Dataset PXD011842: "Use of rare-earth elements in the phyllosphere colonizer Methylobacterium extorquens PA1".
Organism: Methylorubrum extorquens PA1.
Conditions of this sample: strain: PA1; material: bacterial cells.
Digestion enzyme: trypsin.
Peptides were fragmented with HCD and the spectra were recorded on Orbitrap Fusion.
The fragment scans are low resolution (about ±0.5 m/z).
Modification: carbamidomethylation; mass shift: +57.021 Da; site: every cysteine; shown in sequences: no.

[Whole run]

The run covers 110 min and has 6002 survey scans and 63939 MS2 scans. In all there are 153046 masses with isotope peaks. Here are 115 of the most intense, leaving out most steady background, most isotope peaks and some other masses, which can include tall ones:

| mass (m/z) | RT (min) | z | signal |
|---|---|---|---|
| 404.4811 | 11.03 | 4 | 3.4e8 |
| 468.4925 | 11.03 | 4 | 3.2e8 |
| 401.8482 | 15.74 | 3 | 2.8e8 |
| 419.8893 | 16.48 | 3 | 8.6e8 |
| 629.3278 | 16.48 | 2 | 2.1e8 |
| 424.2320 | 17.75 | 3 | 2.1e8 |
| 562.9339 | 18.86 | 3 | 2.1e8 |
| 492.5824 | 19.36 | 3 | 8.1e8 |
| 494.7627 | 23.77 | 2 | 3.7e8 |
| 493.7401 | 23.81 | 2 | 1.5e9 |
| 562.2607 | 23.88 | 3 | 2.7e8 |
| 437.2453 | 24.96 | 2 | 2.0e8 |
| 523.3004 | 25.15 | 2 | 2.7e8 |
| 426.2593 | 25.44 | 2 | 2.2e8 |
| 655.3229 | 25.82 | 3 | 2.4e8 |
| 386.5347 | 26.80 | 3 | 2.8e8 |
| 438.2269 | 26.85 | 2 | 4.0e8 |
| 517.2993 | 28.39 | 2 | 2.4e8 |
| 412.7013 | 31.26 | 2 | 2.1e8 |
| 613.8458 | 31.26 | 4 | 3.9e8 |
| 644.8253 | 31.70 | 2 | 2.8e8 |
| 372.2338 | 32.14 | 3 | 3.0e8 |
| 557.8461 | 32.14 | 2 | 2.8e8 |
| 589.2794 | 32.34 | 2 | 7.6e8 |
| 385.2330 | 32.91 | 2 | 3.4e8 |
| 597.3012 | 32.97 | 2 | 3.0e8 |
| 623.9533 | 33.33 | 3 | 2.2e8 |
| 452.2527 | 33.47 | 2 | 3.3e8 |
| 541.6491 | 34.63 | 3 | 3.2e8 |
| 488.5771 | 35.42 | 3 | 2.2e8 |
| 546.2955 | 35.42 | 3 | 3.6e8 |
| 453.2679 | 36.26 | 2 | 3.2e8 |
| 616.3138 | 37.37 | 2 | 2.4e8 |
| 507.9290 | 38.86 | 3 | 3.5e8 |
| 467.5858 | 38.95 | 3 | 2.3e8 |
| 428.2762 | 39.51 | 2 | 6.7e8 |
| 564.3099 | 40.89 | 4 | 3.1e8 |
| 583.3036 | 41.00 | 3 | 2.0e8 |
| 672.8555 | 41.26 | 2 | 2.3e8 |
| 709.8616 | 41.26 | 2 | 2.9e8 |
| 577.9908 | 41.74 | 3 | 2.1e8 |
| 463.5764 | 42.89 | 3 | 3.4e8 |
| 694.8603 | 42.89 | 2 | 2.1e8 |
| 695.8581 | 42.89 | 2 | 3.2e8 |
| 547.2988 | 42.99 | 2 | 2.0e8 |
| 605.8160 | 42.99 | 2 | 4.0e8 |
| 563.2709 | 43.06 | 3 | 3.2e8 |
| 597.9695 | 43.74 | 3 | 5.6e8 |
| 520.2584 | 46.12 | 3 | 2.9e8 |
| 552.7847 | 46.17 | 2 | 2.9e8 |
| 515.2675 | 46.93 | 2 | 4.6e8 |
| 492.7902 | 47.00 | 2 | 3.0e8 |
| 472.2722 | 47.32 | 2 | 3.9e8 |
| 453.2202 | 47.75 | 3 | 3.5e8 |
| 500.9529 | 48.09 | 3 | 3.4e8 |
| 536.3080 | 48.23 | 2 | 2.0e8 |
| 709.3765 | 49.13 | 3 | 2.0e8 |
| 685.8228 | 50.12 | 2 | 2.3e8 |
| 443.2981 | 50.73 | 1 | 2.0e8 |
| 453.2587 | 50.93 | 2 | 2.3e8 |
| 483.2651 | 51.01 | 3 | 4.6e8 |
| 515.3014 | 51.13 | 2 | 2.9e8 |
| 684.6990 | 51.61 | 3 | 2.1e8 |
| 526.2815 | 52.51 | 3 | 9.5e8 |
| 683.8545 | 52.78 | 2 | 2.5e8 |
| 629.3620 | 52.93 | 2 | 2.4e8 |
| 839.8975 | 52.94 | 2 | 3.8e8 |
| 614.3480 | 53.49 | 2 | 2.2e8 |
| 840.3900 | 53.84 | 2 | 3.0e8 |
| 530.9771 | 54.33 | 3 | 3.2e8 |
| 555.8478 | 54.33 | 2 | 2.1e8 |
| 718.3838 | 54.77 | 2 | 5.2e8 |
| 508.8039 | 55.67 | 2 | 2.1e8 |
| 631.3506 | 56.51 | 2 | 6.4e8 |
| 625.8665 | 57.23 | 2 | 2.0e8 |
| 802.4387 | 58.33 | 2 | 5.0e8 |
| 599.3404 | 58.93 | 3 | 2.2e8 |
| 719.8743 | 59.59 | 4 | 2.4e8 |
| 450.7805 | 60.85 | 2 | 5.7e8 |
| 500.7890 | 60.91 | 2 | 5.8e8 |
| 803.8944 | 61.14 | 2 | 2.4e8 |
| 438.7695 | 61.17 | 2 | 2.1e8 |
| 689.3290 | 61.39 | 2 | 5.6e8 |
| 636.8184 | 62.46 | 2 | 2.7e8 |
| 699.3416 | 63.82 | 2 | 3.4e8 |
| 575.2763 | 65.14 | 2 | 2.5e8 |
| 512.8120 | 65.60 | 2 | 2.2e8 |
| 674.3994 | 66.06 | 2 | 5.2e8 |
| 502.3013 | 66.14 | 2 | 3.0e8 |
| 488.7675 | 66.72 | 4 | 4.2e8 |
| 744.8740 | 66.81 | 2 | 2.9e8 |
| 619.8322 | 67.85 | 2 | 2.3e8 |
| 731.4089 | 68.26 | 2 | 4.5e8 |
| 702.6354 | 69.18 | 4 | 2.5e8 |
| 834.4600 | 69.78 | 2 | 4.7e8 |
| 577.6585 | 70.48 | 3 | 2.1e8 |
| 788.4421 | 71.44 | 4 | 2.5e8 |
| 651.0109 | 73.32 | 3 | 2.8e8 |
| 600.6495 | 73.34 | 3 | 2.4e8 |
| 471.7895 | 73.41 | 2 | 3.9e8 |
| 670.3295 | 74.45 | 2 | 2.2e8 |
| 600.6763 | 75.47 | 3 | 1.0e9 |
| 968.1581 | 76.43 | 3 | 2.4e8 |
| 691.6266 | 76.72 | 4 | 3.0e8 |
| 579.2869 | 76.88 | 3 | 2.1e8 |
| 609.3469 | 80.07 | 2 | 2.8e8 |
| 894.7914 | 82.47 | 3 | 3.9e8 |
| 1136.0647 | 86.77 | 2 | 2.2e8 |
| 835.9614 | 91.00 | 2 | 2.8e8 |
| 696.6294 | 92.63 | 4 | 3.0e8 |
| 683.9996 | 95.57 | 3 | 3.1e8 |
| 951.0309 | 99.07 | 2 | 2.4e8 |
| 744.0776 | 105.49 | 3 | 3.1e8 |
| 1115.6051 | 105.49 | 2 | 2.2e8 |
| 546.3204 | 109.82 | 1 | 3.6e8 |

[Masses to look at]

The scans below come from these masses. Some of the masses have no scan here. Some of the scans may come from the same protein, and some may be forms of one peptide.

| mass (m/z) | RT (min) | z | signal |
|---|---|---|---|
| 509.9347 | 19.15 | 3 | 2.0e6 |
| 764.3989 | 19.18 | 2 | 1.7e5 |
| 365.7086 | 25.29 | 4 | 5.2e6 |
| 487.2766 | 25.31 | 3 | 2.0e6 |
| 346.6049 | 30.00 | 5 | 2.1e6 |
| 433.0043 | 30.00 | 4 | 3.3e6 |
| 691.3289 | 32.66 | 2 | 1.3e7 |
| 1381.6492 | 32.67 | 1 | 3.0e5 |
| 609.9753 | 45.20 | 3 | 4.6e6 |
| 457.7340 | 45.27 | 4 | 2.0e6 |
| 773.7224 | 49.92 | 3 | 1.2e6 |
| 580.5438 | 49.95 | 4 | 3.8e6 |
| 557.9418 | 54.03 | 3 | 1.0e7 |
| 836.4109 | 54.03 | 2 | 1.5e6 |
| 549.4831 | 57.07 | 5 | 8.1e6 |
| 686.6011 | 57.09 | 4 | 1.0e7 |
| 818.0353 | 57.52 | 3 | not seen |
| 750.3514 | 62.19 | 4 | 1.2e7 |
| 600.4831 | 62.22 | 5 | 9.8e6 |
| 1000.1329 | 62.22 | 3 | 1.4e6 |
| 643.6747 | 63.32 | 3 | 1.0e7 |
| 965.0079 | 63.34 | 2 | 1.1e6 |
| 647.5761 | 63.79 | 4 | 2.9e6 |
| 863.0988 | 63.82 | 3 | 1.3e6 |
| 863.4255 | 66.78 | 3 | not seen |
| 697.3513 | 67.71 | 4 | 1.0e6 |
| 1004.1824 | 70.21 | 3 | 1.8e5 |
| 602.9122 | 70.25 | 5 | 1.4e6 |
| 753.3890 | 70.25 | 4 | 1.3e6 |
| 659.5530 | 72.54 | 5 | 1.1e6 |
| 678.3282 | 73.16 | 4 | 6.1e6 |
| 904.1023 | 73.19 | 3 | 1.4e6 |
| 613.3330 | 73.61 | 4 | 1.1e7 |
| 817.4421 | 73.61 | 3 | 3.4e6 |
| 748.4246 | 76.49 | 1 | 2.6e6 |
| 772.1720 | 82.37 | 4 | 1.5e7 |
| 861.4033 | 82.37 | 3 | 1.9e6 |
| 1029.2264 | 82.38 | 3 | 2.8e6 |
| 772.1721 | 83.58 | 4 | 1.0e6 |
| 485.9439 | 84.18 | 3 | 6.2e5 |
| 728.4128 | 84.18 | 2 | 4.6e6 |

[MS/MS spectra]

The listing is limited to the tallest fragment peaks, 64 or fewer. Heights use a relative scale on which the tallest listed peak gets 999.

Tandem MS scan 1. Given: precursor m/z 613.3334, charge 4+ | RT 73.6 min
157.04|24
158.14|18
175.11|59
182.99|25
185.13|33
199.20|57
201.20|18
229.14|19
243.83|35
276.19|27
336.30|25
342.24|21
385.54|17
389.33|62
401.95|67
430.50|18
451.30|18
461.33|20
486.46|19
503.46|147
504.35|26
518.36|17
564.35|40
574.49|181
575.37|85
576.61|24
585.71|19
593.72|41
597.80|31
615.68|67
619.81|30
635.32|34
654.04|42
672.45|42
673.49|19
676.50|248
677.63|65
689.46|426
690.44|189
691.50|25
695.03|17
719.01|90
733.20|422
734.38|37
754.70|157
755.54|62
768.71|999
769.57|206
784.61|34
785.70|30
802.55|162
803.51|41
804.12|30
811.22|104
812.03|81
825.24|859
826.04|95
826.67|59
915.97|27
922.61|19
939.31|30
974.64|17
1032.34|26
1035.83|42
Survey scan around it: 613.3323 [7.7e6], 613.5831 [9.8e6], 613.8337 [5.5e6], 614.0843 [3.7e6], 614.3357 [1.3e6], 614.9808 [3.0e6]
Proposed sequence: LNDRDPQRIDAGLALIDANLTR
Posterior probability: 0.90
Fragment matches:
  175.11 y1
  276.19 y2
  389.33 y3
  503.46 y4
  574.49 y5
  689.46 y6
  802.55 y7
  401.95 y7²⁺
  676.50 b12²⁺
  733.20 b13²⁺
  768.71 b14²⁺
  825.24 b15²⁺
  939.31 b17²⁺
  784.61 y7-H2O
  504.35 y4 isotope
  575.37 y5 isotope
  690.44 y6 isotope
  803.51 y7 isotope

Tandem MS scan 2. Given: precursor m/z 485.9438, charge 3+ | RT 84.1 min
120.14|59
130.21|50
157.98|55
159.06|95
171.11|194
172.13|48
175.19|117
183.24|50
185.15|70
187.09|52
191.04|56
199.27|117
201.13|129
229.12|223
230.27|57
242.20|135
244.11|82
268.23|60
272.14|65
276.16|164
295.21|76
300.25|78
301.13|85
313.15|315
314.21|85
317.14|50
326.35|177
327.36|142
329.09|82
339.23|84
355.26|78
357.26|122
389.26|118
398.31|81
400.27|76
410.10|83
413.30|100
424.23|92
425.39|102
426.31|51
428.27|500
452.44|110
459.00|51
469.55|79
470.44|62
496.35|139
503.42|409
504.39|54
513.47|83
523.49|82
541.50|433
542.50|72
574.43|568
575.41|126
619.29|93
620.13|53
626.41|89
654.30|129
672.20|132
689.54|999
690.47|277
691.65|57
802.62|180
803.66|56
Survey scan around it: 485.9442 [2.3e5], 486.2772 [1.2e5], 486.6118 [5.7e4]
Relative to scan 1, the neutral mass is about 994.49 Da lighter. Shared peaks include scan 1's y1, y2, y3, y4, y5, y6 and y7.
Proposed sequence: IDAGLALIDANLTR
Posterior probability: 0.99
Fragment matches:
  175.19 y1
  276.16 y2
  389.26 y3
  503.42 y4
  574.43 y5
  689.54 y6
  802.62 y7
  672.20 y13²⁺
  229.12 b2
  300.25 b3
  357.26 b4
  541.50 b6
  654.30 b7
  339.23 b4-H2O
  201.13 a2
  272.14 a3
  504.39 y4 isotope
  542.50 b6 isotope
  575.41 y5 isotope
  690.47 y6 isotope
  803.66 y7 isotope

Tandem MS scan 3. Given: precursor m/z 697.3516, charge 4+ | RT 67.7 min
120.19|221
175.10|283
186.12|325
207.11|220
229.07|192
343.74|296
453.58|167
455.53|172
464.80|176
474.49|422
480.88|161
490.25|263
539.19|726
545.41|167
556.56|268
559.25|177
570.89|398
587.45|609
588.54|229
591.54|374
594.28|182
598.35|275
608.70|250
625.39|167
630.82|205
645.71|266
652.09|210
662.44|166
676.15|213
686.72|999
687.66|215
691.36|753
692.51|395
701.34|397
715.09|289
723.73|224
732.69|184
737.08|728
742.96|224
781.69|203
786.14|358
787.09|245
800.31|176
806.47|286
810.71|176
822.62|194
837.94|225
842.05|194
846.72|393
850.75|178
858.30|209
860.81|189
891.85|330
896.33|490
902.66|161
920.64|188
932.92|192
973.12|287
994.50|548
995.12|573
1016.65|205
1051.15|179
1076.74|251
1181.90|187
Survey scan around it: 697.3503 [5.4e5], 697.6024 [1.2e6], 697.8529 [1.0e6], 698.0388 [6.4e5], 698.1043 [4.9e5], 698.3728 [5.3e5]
Proposed sequence: (carb)-YDSVHGRFPAEVAVEGDDIVINGKR
Posterior probability: 0.85
Alternatives: none of these [0.15]
Fragment matches:
  175.10 y1
  474.49 y4
  587.45 y5
  686.72 y6
  608.70 y11²⁺
  742.96 y14²⁺
  891.85 y17²⁺
  715.09 y20³⁺
  207.11 b1
  652.09 b11²⁺
  737.08 b13²⁺
  625.39 b17³⁺
  994.50 b18²⁺
  1051.15 b19²⁺
  781.69 y7-H2O
  842.05 b15-H2O²⁺
  701.34 b19³⁺ or b12²⁺
  120.19 immonium F
  588.54 y5 isotope
  687.66 y6 isotope

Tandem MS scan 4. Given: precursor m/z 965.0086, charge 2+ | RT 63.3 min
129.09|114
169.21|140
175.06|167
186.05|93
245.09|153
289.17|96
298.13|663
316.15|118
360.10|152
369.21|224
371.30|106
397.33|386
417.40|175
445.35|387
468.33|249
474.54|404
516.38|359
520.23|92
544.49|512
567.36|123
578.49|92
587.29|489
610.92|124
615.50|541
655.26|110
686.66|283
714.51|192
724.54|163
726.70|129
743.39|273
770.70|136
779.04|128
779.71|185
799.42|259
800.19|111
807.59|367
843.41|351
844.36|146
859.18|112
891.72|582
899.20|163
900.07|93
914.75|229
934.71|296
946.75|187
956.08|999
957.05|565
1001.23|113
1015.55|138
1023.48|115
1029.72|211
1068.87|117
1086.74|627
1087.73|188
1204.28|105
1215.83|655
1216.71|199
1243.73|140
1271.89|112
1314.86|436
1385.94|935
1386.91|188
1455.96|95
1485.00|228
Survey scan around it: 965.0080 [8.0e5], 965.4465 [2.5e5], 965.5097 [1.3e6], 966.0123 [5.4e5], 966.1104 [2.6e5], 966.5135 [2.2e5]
Relative to scan 3, the neutral mass is about 857.37 Da lighter. Shared peaks include scan 3's y4, y6 and y17²⁺.
Proposed sequence: FPAEVAVEGDDIVINGKR
Posterior probability: 0.99
Fragment matches:
  474.54 y4
  686.66 y6
  914.75 y8
  1029.72 y9
  1086.74 y10
  1215.83 y11
  1314.86 y12
  1385.94 y13
  1485.00 y14
  807.59 y15²⁺
  891.72 y17²⁺
  445.35 b4
  544.49 b5
  615.50 b6
  714.51 b7
  1015.55 b10
  1243.73 b12
  1455.96 b14
  417.40 a4
  843.41 y16²⁺ or b8
  956.08 parent-H2O²⁺
  1087.73 y10 isotope
  1216.71 y11 isotope
  1386.91 y13 isotope

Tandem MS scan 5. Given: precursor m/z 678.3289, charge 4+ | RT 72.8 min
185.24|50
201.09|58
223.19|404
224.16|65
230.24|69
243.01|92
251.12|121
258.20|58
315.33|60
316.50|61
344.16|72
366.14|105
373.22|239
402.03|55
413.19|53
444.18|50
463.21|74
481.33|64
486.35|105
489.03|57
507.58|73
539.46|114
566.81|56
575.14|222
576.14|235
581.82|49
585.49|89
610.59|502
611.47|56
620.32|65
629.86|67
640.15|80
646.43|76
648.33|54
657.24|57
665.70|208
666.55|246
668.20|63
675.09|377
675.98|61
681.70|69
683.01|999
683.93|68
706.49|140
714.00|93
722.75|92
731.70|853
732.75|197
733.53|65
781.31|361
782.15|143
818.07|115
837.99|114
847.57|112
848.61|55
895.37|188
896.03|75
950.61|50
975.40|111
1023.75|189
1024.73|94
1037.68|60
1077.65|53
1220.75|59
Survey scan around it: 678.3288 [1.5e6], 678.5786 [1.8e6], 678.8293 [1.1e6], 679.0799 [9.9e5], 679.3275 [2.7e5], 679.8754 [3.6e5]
Proposed sequence: SYDDLAPCDLVIEAATEDEATKRK
Posterior probability: 0.99
Fragment matches:
  847.57 y7
  489.03 y8²⁺
  1077.65 y9
  539.46 y9²⁺
  575.14 y10²⁺
  610.59 y11²⁺
  675.09 y12²⁺
  731.70 y13²⁺
  781.31 y14²⁺
  895.37 y16²⁺
  975.40 y17²⁺
  1023.75 y18²⁺
  683.01 y18³⁺
  706.49 y19³⁺
  251.12 b2
  366.14 b3
  481.33 b4
  585.49 y5-H2O
  722.75 y13-H2O²⁺
  463.21 b4-H2O
  223.19 a2
  576.14 b10²⁺ or b5-H2O
  848.61 y7 isotope

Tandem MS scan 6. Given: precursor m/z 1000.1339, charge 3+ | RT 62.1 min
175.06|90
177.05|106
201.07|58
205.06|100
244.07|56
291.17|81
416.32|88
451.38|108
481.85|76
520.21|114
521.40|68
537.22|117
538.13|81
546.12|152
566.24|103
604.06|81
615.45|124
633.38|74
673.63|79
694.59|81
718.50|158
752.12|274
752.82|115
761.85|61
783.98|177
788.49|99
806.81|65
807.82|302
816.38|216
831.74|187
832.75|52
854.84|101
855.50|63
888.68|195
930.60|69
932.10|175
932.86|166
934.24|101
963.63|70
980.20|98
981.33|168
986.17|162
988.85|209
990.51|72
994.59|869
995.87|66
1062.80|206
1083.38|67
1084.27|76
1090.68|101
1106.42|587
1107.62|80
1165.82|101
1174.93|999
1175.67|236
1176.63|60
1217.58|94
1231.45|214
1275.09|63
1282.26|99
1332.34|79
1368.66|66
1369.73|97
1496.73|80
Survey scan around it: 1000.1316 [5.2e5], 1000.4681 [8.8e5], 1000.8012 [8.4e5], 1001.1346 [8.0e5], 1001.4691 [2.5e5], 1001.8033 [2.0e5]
Proposed sequence: GFMTTIHSYTNDQPSLDQMHKDLYR
Posterior probability: 0.99
Fragment matches:
  175.06 y1
  451.38 y3
  566.24 y4
  694.59 y5
  416.32 y6²⁺
  481.85 y7²⁺
  1090.68 y8
  546.12 y8²⁺
  752.12 y12²⁺
  816.38 y13²⁺
  930.60 y15²⁺
  1062.80 y17²⁺
  1106.42 y18²⁺
  1174.93 y19²⁺
  1231.45 y20²⁺
  854.84 y21³⁺
  1332.34 y22²⁺
  205.06 b2
  1368.66 b12
  1496.73 b13
  806.81 y13-H2O²⁺
  633.38 b6-H2O
  177.05 a2
  520.21 b5-H2O or b9²⁺
  788.49 b7 or b14-H2O²⁺
  888.68 y22³⁺ or b16-H2O²⁺
  981.33 y16²⁺ or y24³⁺

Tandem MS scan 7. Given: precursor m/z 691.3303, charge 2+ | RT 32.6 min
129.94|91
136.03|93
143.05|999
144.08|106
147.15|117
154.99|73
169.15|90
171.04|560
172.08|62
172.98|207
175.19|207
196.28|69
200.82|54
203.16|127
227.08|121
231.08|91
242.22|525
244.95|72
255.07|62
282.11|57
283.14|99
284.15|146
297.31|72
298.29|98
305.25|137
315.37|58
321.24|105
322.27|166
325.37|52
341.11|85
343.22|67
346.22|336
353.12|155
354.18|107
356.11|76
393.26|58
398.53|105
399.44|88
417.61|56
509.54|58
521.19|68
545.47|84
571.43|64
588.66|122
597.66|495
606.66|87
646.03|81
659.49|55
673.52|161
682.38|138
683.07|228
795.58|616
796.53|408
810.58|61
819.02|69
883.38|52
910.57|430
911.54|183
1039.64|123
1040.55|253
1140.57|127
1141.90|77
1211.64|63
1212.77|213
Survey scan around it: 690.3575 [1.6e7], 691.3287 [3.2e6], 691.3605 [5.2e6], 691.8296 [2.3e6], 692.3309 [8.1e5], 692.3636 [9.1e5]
Proposed sequence: GIATEDPTYESAK
Posterior probability: 0.99
Fragment matches:
  147.15 y1
  305.25 y3
  795.58 y7
  398.53 y7²⁺
  910.57 y8
  1039.64 y9
  1140.57 y10
  1211.64 y11
  606.66 y11²⁺
  171.04 b2
  242.22 b3
  343.22 b4
  325.37 b4-H2O
  143.05 a2
  315.37 a4
  597.66 y5 or y11-H2O²⁺
  682.38 parent-H2O²⁺
  136.03 immonium Y
  796.53 y7 isotope
  911.54 y8 isotope

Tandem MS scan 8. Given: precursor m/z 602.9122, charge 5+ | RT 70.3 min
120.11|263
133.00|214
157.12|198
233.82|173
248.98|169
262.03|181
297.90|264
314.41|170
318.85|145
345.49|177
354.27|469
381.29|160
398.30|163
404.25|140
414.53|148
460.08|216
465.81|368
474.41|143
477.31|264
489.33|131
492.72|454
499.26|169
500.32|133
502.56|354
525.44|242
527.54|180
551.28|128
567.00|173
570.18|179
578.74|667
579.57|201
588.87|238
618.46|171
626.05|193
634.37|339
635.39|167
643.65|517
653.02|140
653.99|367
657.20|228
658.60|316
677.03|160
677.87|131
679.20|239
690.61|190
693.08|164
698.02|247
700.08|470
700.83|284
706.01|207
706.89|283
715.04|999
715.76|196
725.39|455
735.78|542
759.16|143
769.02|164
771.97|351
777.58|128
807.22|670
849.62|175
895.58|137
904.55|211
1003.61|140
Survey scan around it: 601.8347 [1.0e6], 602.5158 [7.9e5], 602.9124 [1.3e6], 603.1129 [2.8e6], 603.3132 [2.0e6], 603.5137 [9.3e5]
Proposed sequence: NPAELPHRELGVDIALECTGIFTSKDK
Posterior probability: 0.99
Fragment matches:
  477.31 y4
  725.39 y6
  895.58 y8
  643.65 y11²⁺
  735.78 y13²⁺
  849.62 y15²⁺
  567.00 y15³⁺
  525.44 b5
  715.04 b13²⁺
  807.22 b15²⁺
  120.11 immonium F

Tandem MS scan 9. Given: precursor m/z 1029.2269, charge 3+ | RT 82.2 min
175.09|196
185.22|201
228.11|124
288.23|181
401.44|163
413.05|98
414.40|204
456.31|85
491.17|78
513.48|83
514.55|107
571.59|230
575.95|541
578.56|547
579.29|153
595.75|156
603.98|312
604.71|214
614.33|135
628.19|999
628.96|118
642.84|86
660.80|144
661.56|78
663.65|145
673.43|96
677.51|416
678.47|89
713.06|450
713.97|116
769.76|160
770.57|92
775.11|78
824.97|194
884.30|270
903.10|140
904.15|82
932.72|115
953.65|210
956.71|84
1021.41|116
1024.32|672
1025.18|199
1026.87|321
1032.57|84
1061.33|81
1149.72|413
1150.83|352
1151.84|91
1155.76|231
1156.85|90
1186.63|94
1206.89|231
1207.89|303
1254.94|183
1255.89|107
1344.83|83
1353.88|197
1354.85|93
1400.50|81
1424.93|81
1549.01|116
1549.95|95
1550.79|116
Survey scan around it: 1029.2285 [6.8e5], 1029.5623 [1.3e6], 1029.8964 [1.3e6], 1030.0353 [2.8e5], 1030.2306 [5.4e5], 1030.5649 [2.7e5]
Proposed sequence: AIVEAGRTDIEVVAINDLGPVETNAHLLR
Posterior probability: 0.99
Fragment matches:
  175.09 y1
  288.23 y2
  401.44 y3
  413.05 y7²⁺
  953.65 y8
  1149.72 y10
  1206.89 y11
  603.98 y11²⁺
  660.80 y12²⁺
  1549.01 y14
  775.11 y14²⁺
  185.22 b2
  1026.87 b10
  1155.76 b11
  1254.94 b12
  628.19 b12²⁺
  1353.88 b13
  677.51 b13²⁺
  1424.93 b14
  713.06 b14²⁺
  769.76 b15²⁺
  884.30 b17²⁺
  578.56 b11²⁺ or y16³⁺
  1150.83 y10 isotope
  1156.85 b11 isotope
  1255.89 b12 isotope
  1354.85 b13 isotope
  1549.95 y14 isotope

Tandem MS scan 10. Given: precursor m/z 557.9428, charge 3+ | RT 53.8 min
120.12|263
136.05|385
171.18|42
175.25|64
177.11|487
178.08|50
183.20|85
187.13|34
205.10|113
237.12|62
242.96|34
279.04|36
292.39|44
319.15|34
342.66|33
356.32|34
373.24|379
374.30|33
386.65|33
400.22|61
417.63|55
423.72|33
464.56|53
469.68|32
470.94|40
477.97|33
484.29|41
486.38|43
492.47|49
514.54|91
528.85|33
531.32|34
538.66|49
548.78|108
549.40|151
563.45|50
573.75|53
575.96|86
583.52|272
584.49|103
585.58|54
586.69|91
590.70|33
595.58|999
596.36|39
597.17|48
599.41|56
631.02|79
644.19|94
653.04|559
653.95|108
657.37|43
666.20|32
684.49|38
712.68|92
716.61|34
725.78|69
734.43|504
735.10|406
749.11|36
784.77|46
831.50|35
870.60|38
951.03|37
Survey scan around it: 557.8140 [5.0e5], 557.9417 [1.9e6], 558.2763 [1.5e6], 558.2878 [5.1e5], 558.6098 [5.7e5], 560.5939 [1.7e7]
Proposed sequence: GFYDYRGETPIPTR
Posterior probability: 0.99
Fragment matches:
  175.25 y1
  373.24 y3
  486.38 y4
  583.52 y5
  684.49 y6
  870.60 y8
  595.58 y10²⁺
  653.04 y11²⁺
  734.43 y12²⁺
  205.10 b2
  644.19 y11-H2O²⁺
  177.11 a2
  586.69 y10-H2O²⁺ or y10-NH3²⁺
  120.12 immonium F
  136.05 immonium Y
  374.30 y3 isotope
  584.49 y5 isotope

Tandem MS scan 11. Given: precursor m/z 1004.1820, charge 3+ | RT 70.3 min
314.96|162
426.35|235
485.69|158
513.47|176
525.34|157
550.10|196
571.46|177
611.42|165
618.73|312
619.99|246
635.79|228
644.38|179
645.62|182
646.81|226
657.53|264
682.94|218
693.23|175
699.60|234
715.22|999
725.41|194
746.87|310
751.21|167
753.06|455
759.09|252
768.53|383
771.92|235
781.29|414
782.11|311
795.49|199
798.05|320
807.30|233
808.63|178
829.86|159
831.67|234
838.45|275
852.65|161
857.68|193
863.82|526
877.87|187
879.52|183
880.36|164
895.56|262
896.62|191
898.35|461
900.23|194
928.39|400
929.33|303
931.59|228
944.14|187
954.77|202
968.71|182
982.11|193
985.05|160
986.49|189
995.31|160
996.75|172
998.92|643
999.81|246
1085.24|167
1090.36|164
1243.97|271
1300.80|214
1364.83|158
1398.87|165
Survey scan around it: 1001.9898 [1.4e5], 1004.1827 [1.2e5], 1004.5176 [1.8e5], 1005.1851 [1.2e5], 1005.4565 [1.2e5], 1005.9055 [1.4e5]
Same neutral mass as scan 8, at another charge and at about the same time. Shared peaks include scan 8's b5, b13²⁺, b15²⁺, y6 and y8.
Proposed sequence: NPAELPHRELGVDIALECTGIFTSKDK
Posterior probability: 0.90
Fragment matches:
  725.41 y6
  838.45 y7
  895.56 y8
  996.75 y9
  1398.87 y12
  618.73 y17³⁺
  1243.97 y22²⁺
  1364.83 y24²⁺
  525.34 b5
  657.53 b12²⁺
  715.22 b13²⁺
  807.30 b15²⁺
  863.82 b16²⁺
  928.39 b17²⁺
  798.05 b15-H2O²⁺
  896.62 y8 isotope

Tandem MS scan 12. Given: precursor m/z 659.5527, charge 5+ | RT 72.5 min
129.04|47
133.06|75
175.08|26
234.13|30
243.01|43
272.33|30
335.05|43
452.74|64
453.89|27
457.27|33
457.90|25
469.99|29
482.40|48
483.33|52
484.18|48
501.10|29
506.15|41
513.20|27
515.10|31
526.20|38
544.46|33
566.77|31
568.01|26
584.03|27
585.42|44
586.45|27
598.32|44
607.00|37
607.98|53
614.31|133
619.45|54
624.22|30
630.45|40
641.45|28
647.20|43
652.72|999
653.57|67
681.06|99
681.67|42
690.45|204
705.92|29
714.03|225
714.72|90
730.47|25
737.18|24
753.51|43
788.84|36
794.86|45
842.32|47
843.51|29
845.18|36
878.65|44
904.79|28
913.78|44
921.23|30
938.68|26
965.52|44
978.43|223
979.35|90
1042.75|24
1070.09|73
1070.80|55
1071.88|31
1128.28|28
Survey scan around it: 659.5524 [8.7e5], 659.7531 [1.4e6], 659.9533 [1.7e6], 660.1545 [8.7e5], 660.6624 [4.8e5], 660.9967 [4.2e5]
Proposed sequence: VTAVRNPAELPHRELGVDIALECTGIFTSK
Posterior probability: 0.99
Fragment matches:
  482.40 y4
  652.72 y6
  913.78 y8
  1042.75 y9
  272.33 b3
  938.68 b9
  978.43 b18²⁺
  690.45 b19³⁺
  714.03 b20³⁺
  653.57 y6 isotope

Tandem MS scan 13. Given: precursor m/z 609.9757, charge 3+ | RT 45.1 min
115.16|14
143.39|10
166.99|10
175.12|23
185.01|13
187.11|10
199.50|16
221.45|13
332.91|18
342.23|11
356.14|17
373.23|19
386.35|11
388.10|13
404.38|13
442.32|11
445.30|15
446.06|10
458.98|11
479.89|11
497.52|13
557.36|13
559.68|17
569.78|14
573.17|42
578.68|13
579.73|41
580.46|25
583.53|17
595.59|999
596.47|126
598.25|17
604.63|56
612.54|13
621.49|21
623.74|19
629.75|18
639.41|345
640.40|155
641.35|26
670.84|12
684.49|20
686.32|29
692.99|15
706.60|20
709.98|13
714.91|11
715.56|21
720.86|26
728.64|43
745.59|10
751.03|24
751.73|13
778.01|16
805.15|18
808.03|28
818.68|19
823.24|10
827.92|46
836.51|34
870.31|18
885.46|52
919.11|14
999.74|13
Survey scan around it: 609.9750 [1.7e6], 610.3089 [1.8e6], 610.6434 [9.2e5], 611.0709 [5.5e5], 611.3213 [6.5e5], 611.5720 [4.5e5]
Proposed sequence: RGFYDYRGETPIPTR
Posterior probability: 0.99
Fragment matches:
  175.12 y1
  595.59 y10²⁺
  808.03 y13²⁺
  836.51 y14²⁺
  639.41 b5
  573.17 b9²⁺
  728.64 b12²⁺
  640.40 b5 isotope

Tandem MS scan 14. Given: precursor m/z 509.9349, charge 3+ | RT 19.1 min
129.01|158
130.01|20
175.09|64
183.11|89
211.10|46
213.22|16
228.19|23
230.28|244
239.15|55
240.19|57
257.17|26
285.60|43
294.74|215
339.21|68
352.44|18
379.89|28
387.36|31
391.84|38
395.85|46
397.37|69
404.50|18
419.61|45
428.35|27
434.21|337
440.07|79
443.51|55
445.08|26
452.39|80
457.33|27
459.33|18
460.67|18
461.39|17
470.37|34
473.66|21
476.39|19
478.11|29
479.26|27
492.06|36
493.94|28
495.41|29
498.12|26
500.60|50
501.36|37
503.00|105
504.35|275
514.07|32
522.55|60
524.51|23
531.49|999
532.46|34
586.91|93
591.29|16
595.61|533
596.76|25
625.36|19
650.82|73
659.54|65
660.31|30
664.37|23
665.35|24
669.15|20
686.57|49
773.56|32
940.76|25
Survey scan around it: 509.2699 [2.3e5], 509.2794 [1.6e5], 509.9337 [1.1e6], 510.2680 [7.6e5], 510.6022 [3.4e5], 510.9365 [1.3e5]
Proposed sequence: (pyro)-QVQKGTLSDEQRR
Posterior probability: 0.99
Fragment matches:
  175.09 y1
  230.28 y3²⁺
  294.74 y4²⁺
  395.85 y6²⁺
  452.39 y7²⁺
  503.00 y8²⁺
  531.49 y9²⁺
  595.61 y10²⁺
  659.54 y11²⁺
  211.10 b2
  339.21 b3
  625.36 b6
  434.21 y11-H2O³⁺
  183.11 a2
  504.35 parent-H2O³⁺

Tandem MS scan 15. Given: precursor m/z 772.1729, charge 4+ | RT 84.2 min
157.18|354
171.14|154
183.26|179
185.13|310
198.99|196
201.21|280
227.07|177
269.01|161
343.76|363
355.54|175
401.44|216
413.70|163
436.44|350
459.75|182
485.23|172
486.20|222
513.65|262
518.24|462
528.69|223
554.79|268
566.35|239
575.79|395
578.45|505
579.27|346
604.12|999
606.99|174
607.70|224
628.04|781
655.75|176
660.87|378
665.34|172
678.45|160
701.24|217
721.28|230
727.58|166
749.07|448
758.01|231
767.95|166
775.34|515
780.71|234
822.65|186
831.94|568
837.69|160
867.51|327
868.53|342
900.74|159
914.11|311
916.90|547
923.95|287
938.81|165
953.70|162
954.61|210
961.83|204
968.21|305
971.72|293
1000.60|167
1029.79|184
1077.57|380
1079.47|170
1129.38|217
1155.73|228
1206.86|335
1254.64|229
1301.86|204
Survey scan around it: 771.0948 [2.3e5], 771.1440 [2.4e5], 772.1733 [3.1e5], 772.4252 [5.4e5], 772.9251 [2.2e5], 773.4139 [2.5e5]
The same neutral mass as scan 9, in a different charge state, but 2 min later. Recurring here: that scan's b11, b12, b12²⁺, y3, y8, y11, y11²⁺ and y14²⁺.
Proposed sequence: AIVEAGRTDIEVVAINDLGPVETNAHLLR
Posterior probability: 0.90
Fragment matches:
  401.44 y3
  201.21 y3²⁺
  953.70 y8
  1206.86 y11
  604.12 y11²⁺
  775.34 y14²⁺
  831.94 y15²⁺
  554.79 y15³⁺
  916.90 y17²⁺
  1301.86 y24²⁺
  868.53 y24³⁺
  968.21 y27³⁺
  185.13 b2
  1155.73 b11
  1254.64 b12
  628.04 b12²⁺
  822.65 y15-H2O²⁺
  157.18 a2
  578.45 b11²⁺ or y16³⁺
  767.95 parent-H2O⁴⁺

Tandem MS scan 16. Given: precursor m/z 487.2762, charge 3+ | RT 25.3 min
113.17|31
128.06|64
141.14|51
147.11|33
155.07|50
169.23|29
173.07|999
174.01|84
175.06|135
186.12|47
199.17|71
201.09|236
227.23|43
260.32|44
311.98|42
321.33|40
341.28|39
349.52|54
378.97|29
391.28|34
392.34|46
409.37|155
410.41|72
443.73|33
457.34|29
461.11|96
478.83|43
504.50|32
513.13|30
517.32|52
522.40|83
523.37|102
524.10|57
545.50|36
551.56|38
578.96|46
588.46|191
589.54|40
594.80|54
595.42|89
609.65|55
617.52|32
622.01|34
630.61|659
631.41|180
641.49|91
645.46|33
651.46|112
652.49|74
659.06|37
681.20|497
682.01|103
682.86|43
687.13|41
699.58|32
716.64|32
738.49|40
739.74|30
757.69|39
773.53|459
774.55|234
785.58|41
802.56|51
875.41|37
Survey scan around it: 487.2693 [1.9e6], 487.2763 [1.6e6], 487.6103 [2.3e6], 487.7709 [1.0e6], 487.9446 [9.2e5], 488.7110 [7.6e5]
Proposed sequence: VTAVRNPAELPHR
Posterior probability: 0.99
Fragment matches:
  175.06 y1
  409.37 y3
  522.40 y4
  651.46 y5
  545.50 y9²⁺
  630.61 y11²⁺
  681.20 y12²⁺
  201.09 b2
  641.49 b6
  321.33 b6²⁺
  738.49 b7
  461.11 b9-H2O²⁺
  173.07 a2

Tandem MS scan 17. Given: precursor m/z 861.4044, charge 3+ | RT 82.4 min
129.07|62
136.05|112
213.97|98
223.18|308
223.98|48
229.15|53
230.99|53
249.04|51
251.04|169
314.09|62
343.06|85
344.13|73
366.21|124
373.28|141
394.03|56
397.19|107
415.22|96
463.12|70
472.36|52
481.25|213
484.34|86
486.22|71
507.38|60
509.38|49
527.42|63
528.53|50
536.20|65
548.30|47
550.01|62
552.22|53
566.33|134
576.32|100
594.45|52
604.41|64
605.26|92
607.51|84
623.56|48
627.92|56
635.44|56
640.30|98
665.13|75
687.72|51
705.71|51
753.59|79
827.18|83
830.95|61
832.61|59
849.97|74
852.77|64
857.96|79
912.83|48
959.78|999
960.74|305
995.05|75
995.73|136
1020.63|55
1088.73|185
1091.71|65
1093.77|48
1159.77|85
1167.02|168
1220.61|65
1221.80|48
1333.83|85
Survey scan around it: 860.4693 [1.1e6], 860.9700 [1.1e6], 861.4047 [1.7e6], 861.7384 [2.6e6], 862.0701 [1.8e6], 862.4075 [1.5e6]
Compared with scan 5, this peptide measures about 128.10 Da lighter. Recurring here: that scan's b2, b3 and b4. Moved by the same mass, divided by the ion's charge: that scan's y16²⁺ to 830.95 (y15²⁺ here), y18²⁺ to 959.78 (y17²⁺ here), y18³⁺ to 640.30 (y17³⁺ here).
Proposed sequence: SYDDLAPCDLVIEAATEDEATKR
Posterior probability: 0.99
Fragment matches:
  604.41 y5
  1020.63 y9
  1091.71 y10
  1220.61 y11
  1333.83 y12
  830.95 y15²⁺
  959.78 y17²⁺
  640.30 y17³⁺
  995.05 y18²⁺
  1167.02 y21²⁺
  251.04 b2
  366.21 b3
  481.25 b4
  594.45 b5
  463.12 b4-H2O
  576.32 b5-H2O
  223.18 a2
  566.33 a5
  136.05 immonium Y
  1221.80 y11 isotope

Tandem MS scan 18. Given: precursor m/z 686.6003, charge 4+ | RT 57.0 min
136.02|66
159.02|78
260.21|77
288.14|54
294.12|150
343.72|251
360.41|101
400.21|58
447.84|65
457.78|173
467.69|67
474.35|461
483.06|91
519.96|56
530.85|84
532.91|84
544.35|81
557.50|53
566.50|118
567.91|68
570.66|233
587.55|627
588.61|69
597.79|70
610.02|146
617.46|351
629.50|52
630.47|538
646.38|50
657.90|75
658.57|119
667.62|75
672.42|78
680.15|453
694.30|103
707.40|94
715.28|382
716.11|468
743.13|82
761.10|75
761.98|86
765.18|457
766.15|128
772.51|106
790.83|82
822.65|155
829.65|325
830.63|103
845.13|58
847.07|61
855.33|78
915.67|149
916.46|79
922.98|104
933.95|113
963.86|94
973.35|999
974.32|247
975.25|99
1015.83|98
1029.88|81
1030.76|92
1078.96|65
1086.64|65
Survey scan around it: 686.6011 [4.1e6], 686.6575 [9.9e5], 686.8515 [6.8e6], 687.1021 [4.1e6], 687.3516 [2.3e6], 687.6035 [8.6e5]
Compared with scan 3, this peptide measures about 43.01 Da lighter. The peaks in common include that scan's y4, y5 and y14²⁺. Shifted by that mass, divided by the ion's charge: scan 3's b11²⁺ to 630.47, b13²⁺ to 715.28, b18²⁺ to 973.35.
Proposed sequence: YDSVHGRFPAEVAVEGDDIVINGKR
Posterior probability: 0.99
Fragment matches:
  360.41 y3
  474.35 y4
  587.55 y5
  294.12 y5²⁺
  343.72 y6²⁺
  400.21 y7²⁺
  457.78 y8²⁺
  1086.64 y10
  657.90 y12²⁺
  743.13 y14²⁺
  822.65 y23³⁺
  630.47 b11²⁺
  680.15 b12²⁺
  715.28 b13²⁺
  765.18 b14²⁺
  829.65 b15²⁺
  915.67 b17²⁺
  973.35 b18²⁺
  1078.96 b20²⁺
  963.86 b18-H2O²⁺
  588.61 y5 isotope

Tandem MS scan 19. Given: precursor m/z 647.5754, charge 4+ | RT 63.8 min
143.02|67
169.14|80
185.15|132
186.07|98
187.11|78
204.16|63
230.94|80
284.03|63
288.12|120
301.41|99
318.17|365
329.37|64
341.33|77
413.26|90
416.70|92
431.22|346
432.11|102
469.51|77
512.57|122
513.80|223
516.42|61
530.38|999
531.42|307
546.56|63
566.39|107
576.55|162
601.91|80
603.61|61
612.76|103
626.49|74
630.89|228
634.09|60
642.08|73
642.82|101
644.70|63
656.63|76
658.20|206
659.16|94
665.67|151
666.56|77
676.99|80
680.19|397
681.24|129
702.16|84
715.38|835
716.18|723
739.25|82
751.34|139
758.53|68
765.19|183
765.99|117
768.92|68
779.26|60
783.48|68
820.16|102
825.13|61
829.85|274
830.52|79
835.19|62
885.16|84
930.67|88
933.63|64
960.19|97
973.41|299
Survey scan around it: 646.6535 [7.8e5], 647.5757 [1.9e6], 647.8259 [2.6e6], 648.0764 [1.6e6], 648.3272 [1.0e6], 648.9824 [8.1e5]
Against scan 18, the neutral mass is about 156.10 Da lighter. Recurring here: that scan's b12²⁺, b13²⁺, b15²⁺ and b18²⁺. Moved by the same mass: scan 18's y3 to 204.16 (y2 here), y4 to 318.17 (y3 here), y5 to 431.22 (y4 here), y10 to 930.67 (y9 here).
Proposed sequence: YDSVHGRFPAEVAVEGDDIVINGK
Posterior probability: 0.99
Fragment matches:
  204.16 y2
  318.17 y3
  431.22 y4
  530.38 y5
  758.53 y7
  930.67 y9
  680.19 b12²⁺
  715.38 b13²⁺
  829.85 b15²⁺
  973.41 b18²⁺
  413.26 y4-H2O
  765.19 y15²⁺ or b14²⁺
  432.11 y4 isotope
  531.42 y5 isotope

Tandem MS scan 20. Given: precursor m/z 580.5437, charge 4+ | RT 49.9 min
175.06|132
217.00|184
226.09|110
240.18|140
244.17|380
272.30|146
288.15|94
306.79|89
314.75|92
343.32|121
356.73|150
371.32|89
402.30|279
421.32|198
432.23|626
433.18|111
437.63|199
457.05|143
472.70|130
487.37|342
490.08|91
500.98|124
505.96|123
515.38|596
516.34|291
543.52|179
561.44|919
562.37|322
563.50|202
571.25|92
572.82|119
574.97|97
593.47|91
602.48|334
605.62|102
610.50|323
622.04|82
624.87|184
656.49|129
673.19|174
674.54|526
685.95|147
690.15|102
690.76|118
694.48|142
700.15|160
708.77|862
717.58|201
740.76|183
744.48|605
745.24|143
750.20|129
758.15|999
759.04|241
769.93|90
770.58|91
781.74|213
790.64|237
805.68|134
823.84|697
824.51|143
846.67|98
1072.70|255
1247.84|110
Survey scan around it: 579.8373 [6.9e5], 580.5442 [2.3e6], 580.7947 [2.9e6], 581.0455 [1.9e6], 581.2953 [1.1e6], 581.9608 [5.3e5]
Proposed sequence: MRNIPQEQIHPAVMIECPR
Posterior probability: 0.99
Fragment matches:
  175.06 y1
  272.30 y2
  432.23 y3
  217.00 y3²⁺
  561.44 y4
  674.54 y5
  805.68 y6
  1072.70 y9
  605.62 y10²⁺
  790.64 y13²⁺
  602.48 y15³⁺
  288.15 b2
  402.30 b3
  515.38 b4
  306.79 b5²⁺
  1247.84 b10
  673.19 b11²⁺
  708.77 b12²⁺
  758.15 b13²⁺
  505.96 b13³⁺
  823.84 b14²⁺
  656.49 y5-H2O
  433.18 y3 isotope
  562.37 y4 isotope

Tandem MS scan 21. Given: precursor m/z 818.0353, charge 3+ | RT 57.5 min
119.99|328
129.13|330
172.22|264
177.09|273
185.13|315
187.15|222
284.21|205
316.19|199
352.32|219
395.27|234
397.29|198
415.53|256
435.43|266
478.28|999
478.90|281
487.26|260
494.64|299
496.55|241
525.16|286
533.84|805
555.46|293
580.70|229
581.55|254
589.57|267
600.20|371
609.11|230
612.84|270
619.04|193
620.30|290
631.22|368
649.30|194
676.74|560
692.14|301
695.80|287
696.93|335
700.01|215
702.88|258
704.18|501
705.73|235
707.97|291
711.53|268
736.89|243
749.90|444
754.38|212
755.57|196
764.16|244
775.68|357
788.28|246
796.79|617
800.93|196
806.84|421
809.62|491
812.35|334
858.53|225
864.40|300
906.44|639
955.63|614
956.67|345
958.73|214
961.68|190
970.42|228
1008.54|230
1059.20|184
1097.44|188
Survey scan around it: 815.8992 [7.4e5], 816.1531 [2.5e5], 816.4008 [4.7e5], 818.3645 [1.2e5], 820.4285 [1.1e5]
Proposed sequence: GFMTTIHSYTN(deam)DQPSLDQMHK
Posterior probability: 0.50
Alternatives: GFMTTIHSYTNDQ(deam)PSLDQMHK [0.20]; none of these [0.30]
These differ only in where the modification sits.
Fragment matches for the first candidate:
  284.21 y2
  858.53 y7
  478.28 y8²⁺
  600.20 y10²⁺
  707.97 y12²⁺
  1008.54 y17²⁺
  1059.20 y18²⁺
  788.28 b7
  129.13 y1-H2O
  397.29 y3-H2O
  525.16 y4-H2O
  754.38 y6-NH3
  187.15 b2-H2O
  177.09 a2
  955.63 b17²⁺ or y8
  812.35 parent-H2O³⁺
  119.99 immonium F

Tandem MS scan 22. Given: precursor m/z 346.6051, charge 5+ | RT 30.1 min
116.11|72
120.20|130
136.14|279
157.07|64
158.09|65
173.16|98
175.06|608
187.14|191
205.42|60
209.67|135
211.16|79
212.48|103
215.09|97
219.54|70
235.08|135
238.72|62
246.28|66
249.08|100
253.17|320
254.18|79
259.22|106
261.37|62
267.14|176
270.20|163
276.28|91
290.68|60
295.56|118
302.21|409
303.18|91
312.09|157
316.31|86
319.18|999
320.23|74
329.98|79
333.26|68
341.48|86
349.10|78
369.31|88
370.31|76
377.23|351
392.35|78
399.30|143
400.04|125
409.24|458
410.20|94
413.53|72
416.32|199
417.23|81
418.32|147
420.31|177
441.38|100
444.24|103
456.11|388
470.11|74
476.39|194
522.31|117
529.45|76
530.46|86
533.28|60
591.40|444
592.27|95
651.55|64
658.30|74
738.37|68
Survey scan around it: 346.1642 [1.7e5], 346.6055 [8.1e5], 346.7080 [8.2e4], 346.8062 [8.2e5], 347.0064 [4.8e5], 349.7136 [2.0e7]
Compared with scan 16, this peptide measures about 269.18 Da heavier. The peaks in common include scan 16's y1, y3 and y4. Shifted by that mass, divided by the ion's charge: scan 16's b6²⁺ to 456.11 (b8²⁺ here).
Proposed sequence: IRVTAVRNPAELPHR
Posterior probability: 0.99
Fragment matches:
  175.06 y1
  312.09 y2
  409.24 y3
  522.31 y4
  270.20 b2
  369.31 b3
  456.11 b8²⁺
  158.09 y1-NH3
  253.17 b2-NH3

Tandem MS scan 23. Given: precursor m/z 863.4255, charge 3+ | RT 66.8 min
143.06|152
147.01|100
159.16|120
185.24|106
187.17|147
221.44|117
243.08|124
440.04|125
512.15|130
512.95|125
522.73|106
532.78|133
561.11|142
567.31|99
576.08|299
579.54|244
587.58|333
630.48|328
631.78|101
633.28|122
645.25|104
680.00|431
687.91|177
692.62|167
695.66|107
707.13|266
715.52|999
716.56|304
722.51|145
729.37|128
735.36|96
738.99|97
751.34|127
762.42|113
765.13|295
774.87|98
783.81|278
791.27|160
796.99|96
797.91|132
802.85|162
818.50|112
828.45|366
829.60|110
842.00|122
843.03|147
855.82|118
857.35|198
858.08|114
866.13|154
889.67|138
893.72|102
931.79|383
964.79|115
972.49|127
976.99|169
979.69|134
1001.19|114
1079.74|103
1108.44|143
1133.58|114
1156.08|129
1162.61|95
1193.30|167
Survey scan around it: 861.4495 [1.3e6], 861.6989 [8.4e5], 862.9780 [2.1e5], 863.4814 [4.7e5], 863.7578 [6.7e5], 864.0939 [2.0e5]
Proposed sequence: no reliable match

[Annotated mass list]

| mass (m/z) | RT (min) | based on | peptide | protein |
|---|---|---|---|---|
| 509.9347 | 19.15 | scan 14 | (pyro)-QVQKGTLSDEQRR | hbdA |
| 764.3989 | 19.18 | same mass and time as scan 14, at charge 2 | (pyro)-QVQKGTLSDEQRR | hbdA |
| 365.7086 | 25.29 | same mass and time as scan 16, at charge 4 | VTAVRNPAELPHR | gapA |
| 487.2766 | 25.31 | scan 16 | VTAVRNPAELPHR | gapA |
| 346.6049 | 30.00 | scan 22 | IRVTAVRNPAELPHR | gapA |
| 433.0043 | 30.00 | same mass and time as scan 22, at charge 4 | IRVTAVRNPAELPHR | gapA |
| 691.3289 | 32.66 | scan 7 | GIATEDPTYESAK | hbdA |
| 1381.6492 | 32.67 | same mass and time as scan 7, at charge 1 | GIATEDPTYESAK | hbdA |
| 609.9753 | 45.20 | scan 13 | RGFYDYRGETPIPTR | hbdA |
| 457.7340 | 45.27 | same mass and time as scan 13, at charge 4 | RGFYDYRGETPIPTR | hbdA |
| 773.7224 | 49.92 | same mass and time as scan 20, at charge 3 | MRNIPQEQIHPAVMIECPR | secB |
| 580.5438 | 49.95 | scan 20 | MRNIPQEQIHPAVMIECPR | secB |
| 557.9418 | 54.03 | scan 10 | GFYDYRGETPIPTR | hbdA |
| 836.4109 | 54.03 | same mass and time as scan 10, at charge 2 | GFYDYRGETPIPTR | hbdA |
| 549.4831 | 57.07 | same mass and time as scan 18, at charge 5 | YDSVHGRFPAEVAVEGDDIVINGKR | gapA |
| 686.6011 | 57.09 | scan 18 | YDSVHGRFPAEVAVEGDDIVINGKR | gapA |
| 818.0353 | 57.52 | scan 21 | GFMTTIHSYTN(deam)DQPSLDQMHK (uncertain) | gapA, if the peptide is right |
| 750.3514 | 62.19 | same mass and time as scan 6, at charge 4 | GFMTTIHSYTNDQPSLDQMHKDLYR | gapA |
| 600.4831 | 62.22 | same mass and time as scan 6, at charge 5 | GFMTTIHSYTNDQPSLDQMHKDLYR | gapA |
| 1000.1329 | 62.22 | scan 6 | GFMTTIHSYTNDQPSLDQMHKDLYR | gapA |
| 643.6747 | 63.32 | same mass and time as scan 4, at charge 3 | FPAEVAVEGDDIVINGKR | gapA |
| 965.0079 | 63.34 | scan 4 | FPAEVAVEGDDIVINGKR | gapA |
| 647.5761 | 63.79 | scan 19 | YDSVHGRFPAEVAVEGDDIVINGK | gapA |
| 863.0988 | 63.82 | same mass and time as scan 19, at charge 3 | YDSVHGRFPAEVAVEGDDIVINGK | gapA |
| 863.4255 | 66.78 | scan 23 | no label | - |
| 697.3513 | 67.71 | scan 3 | (carb)-YDSVHGRFPAEVAVEGDDIVINGKR | gapA |
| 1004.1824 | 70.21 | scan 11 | NPAELPHRELGVDIALECTGIFTSKDK | gapA |
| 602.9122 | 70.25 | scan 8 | NPAELPHRELGVDIALECTGIFTSKDK | gapA |
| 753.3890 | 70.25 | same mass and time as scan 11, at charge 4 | NPAELPHRELGVDIALECTGIFTSKDK | gapA |
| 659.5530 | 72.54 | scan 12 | VTAVRNPAELPHRELGVDIALECTGIFTSK | gapA |
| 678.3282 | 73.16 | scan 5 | SYDDLAPCDLVIEAATEDEATKRK | hbdA |
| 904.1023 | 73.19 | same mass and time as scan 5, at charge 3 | SYDDLAPCDLVIEAATEDEATKRK | hbdA |
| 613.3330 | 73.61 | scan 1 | LNDRDPQRIDAGLALIDANLTR | hbdA |
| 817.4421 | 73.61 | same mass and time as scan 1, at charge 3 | LNDRDPQRIDAGLALIDANLTR | hbdA |
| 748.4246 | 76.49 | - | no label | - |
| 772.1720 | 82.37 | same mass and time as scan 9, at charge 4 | AIVEAGRTDIEVVAINDLGPVETNAHLLR | gapA |
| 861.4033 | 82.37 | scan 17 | SYDDLAPCDLVIEAATEDEATKR | hbdA |
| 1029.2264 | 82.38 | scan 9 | AIVEAGRTDIEVVAINDLGPVETNAHLLR | gapA |
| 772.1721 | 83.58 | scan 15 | AIVEAGRTDIEVVAINDLGPVETNAHLLR | gapA |
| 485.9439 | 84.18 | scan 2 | IDAGLALIDANLTR | hbdA |
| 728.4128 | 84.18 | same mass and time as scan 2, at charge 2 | IDAGLALIDANLTR | hbdA |

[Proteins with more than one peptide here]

- Scans 1, 2, 5, 7, 10, 13, 14 and 17: 8 peptides of 3-hydroxybutyryl-CoA dehydrogenase (hbdA, A0A1P8QWF7, Methylorubrum extorquens). These scans cover residues 33-67, 78-101, 158-170 and 279-293 of its 293 residues.
- Scans 3, 4, 6, 8, 9, 11, 12, 15, 16, 18, 19 and 22: 9 peptides of Glyceraldehyde-3-phosphate dehydrogenase (gapA, A0A1P8QU99, Methylorubrum extorquens). These scans cover residues 20-107 and 174-198 of its 335 residues. Scan 21 may belong here too.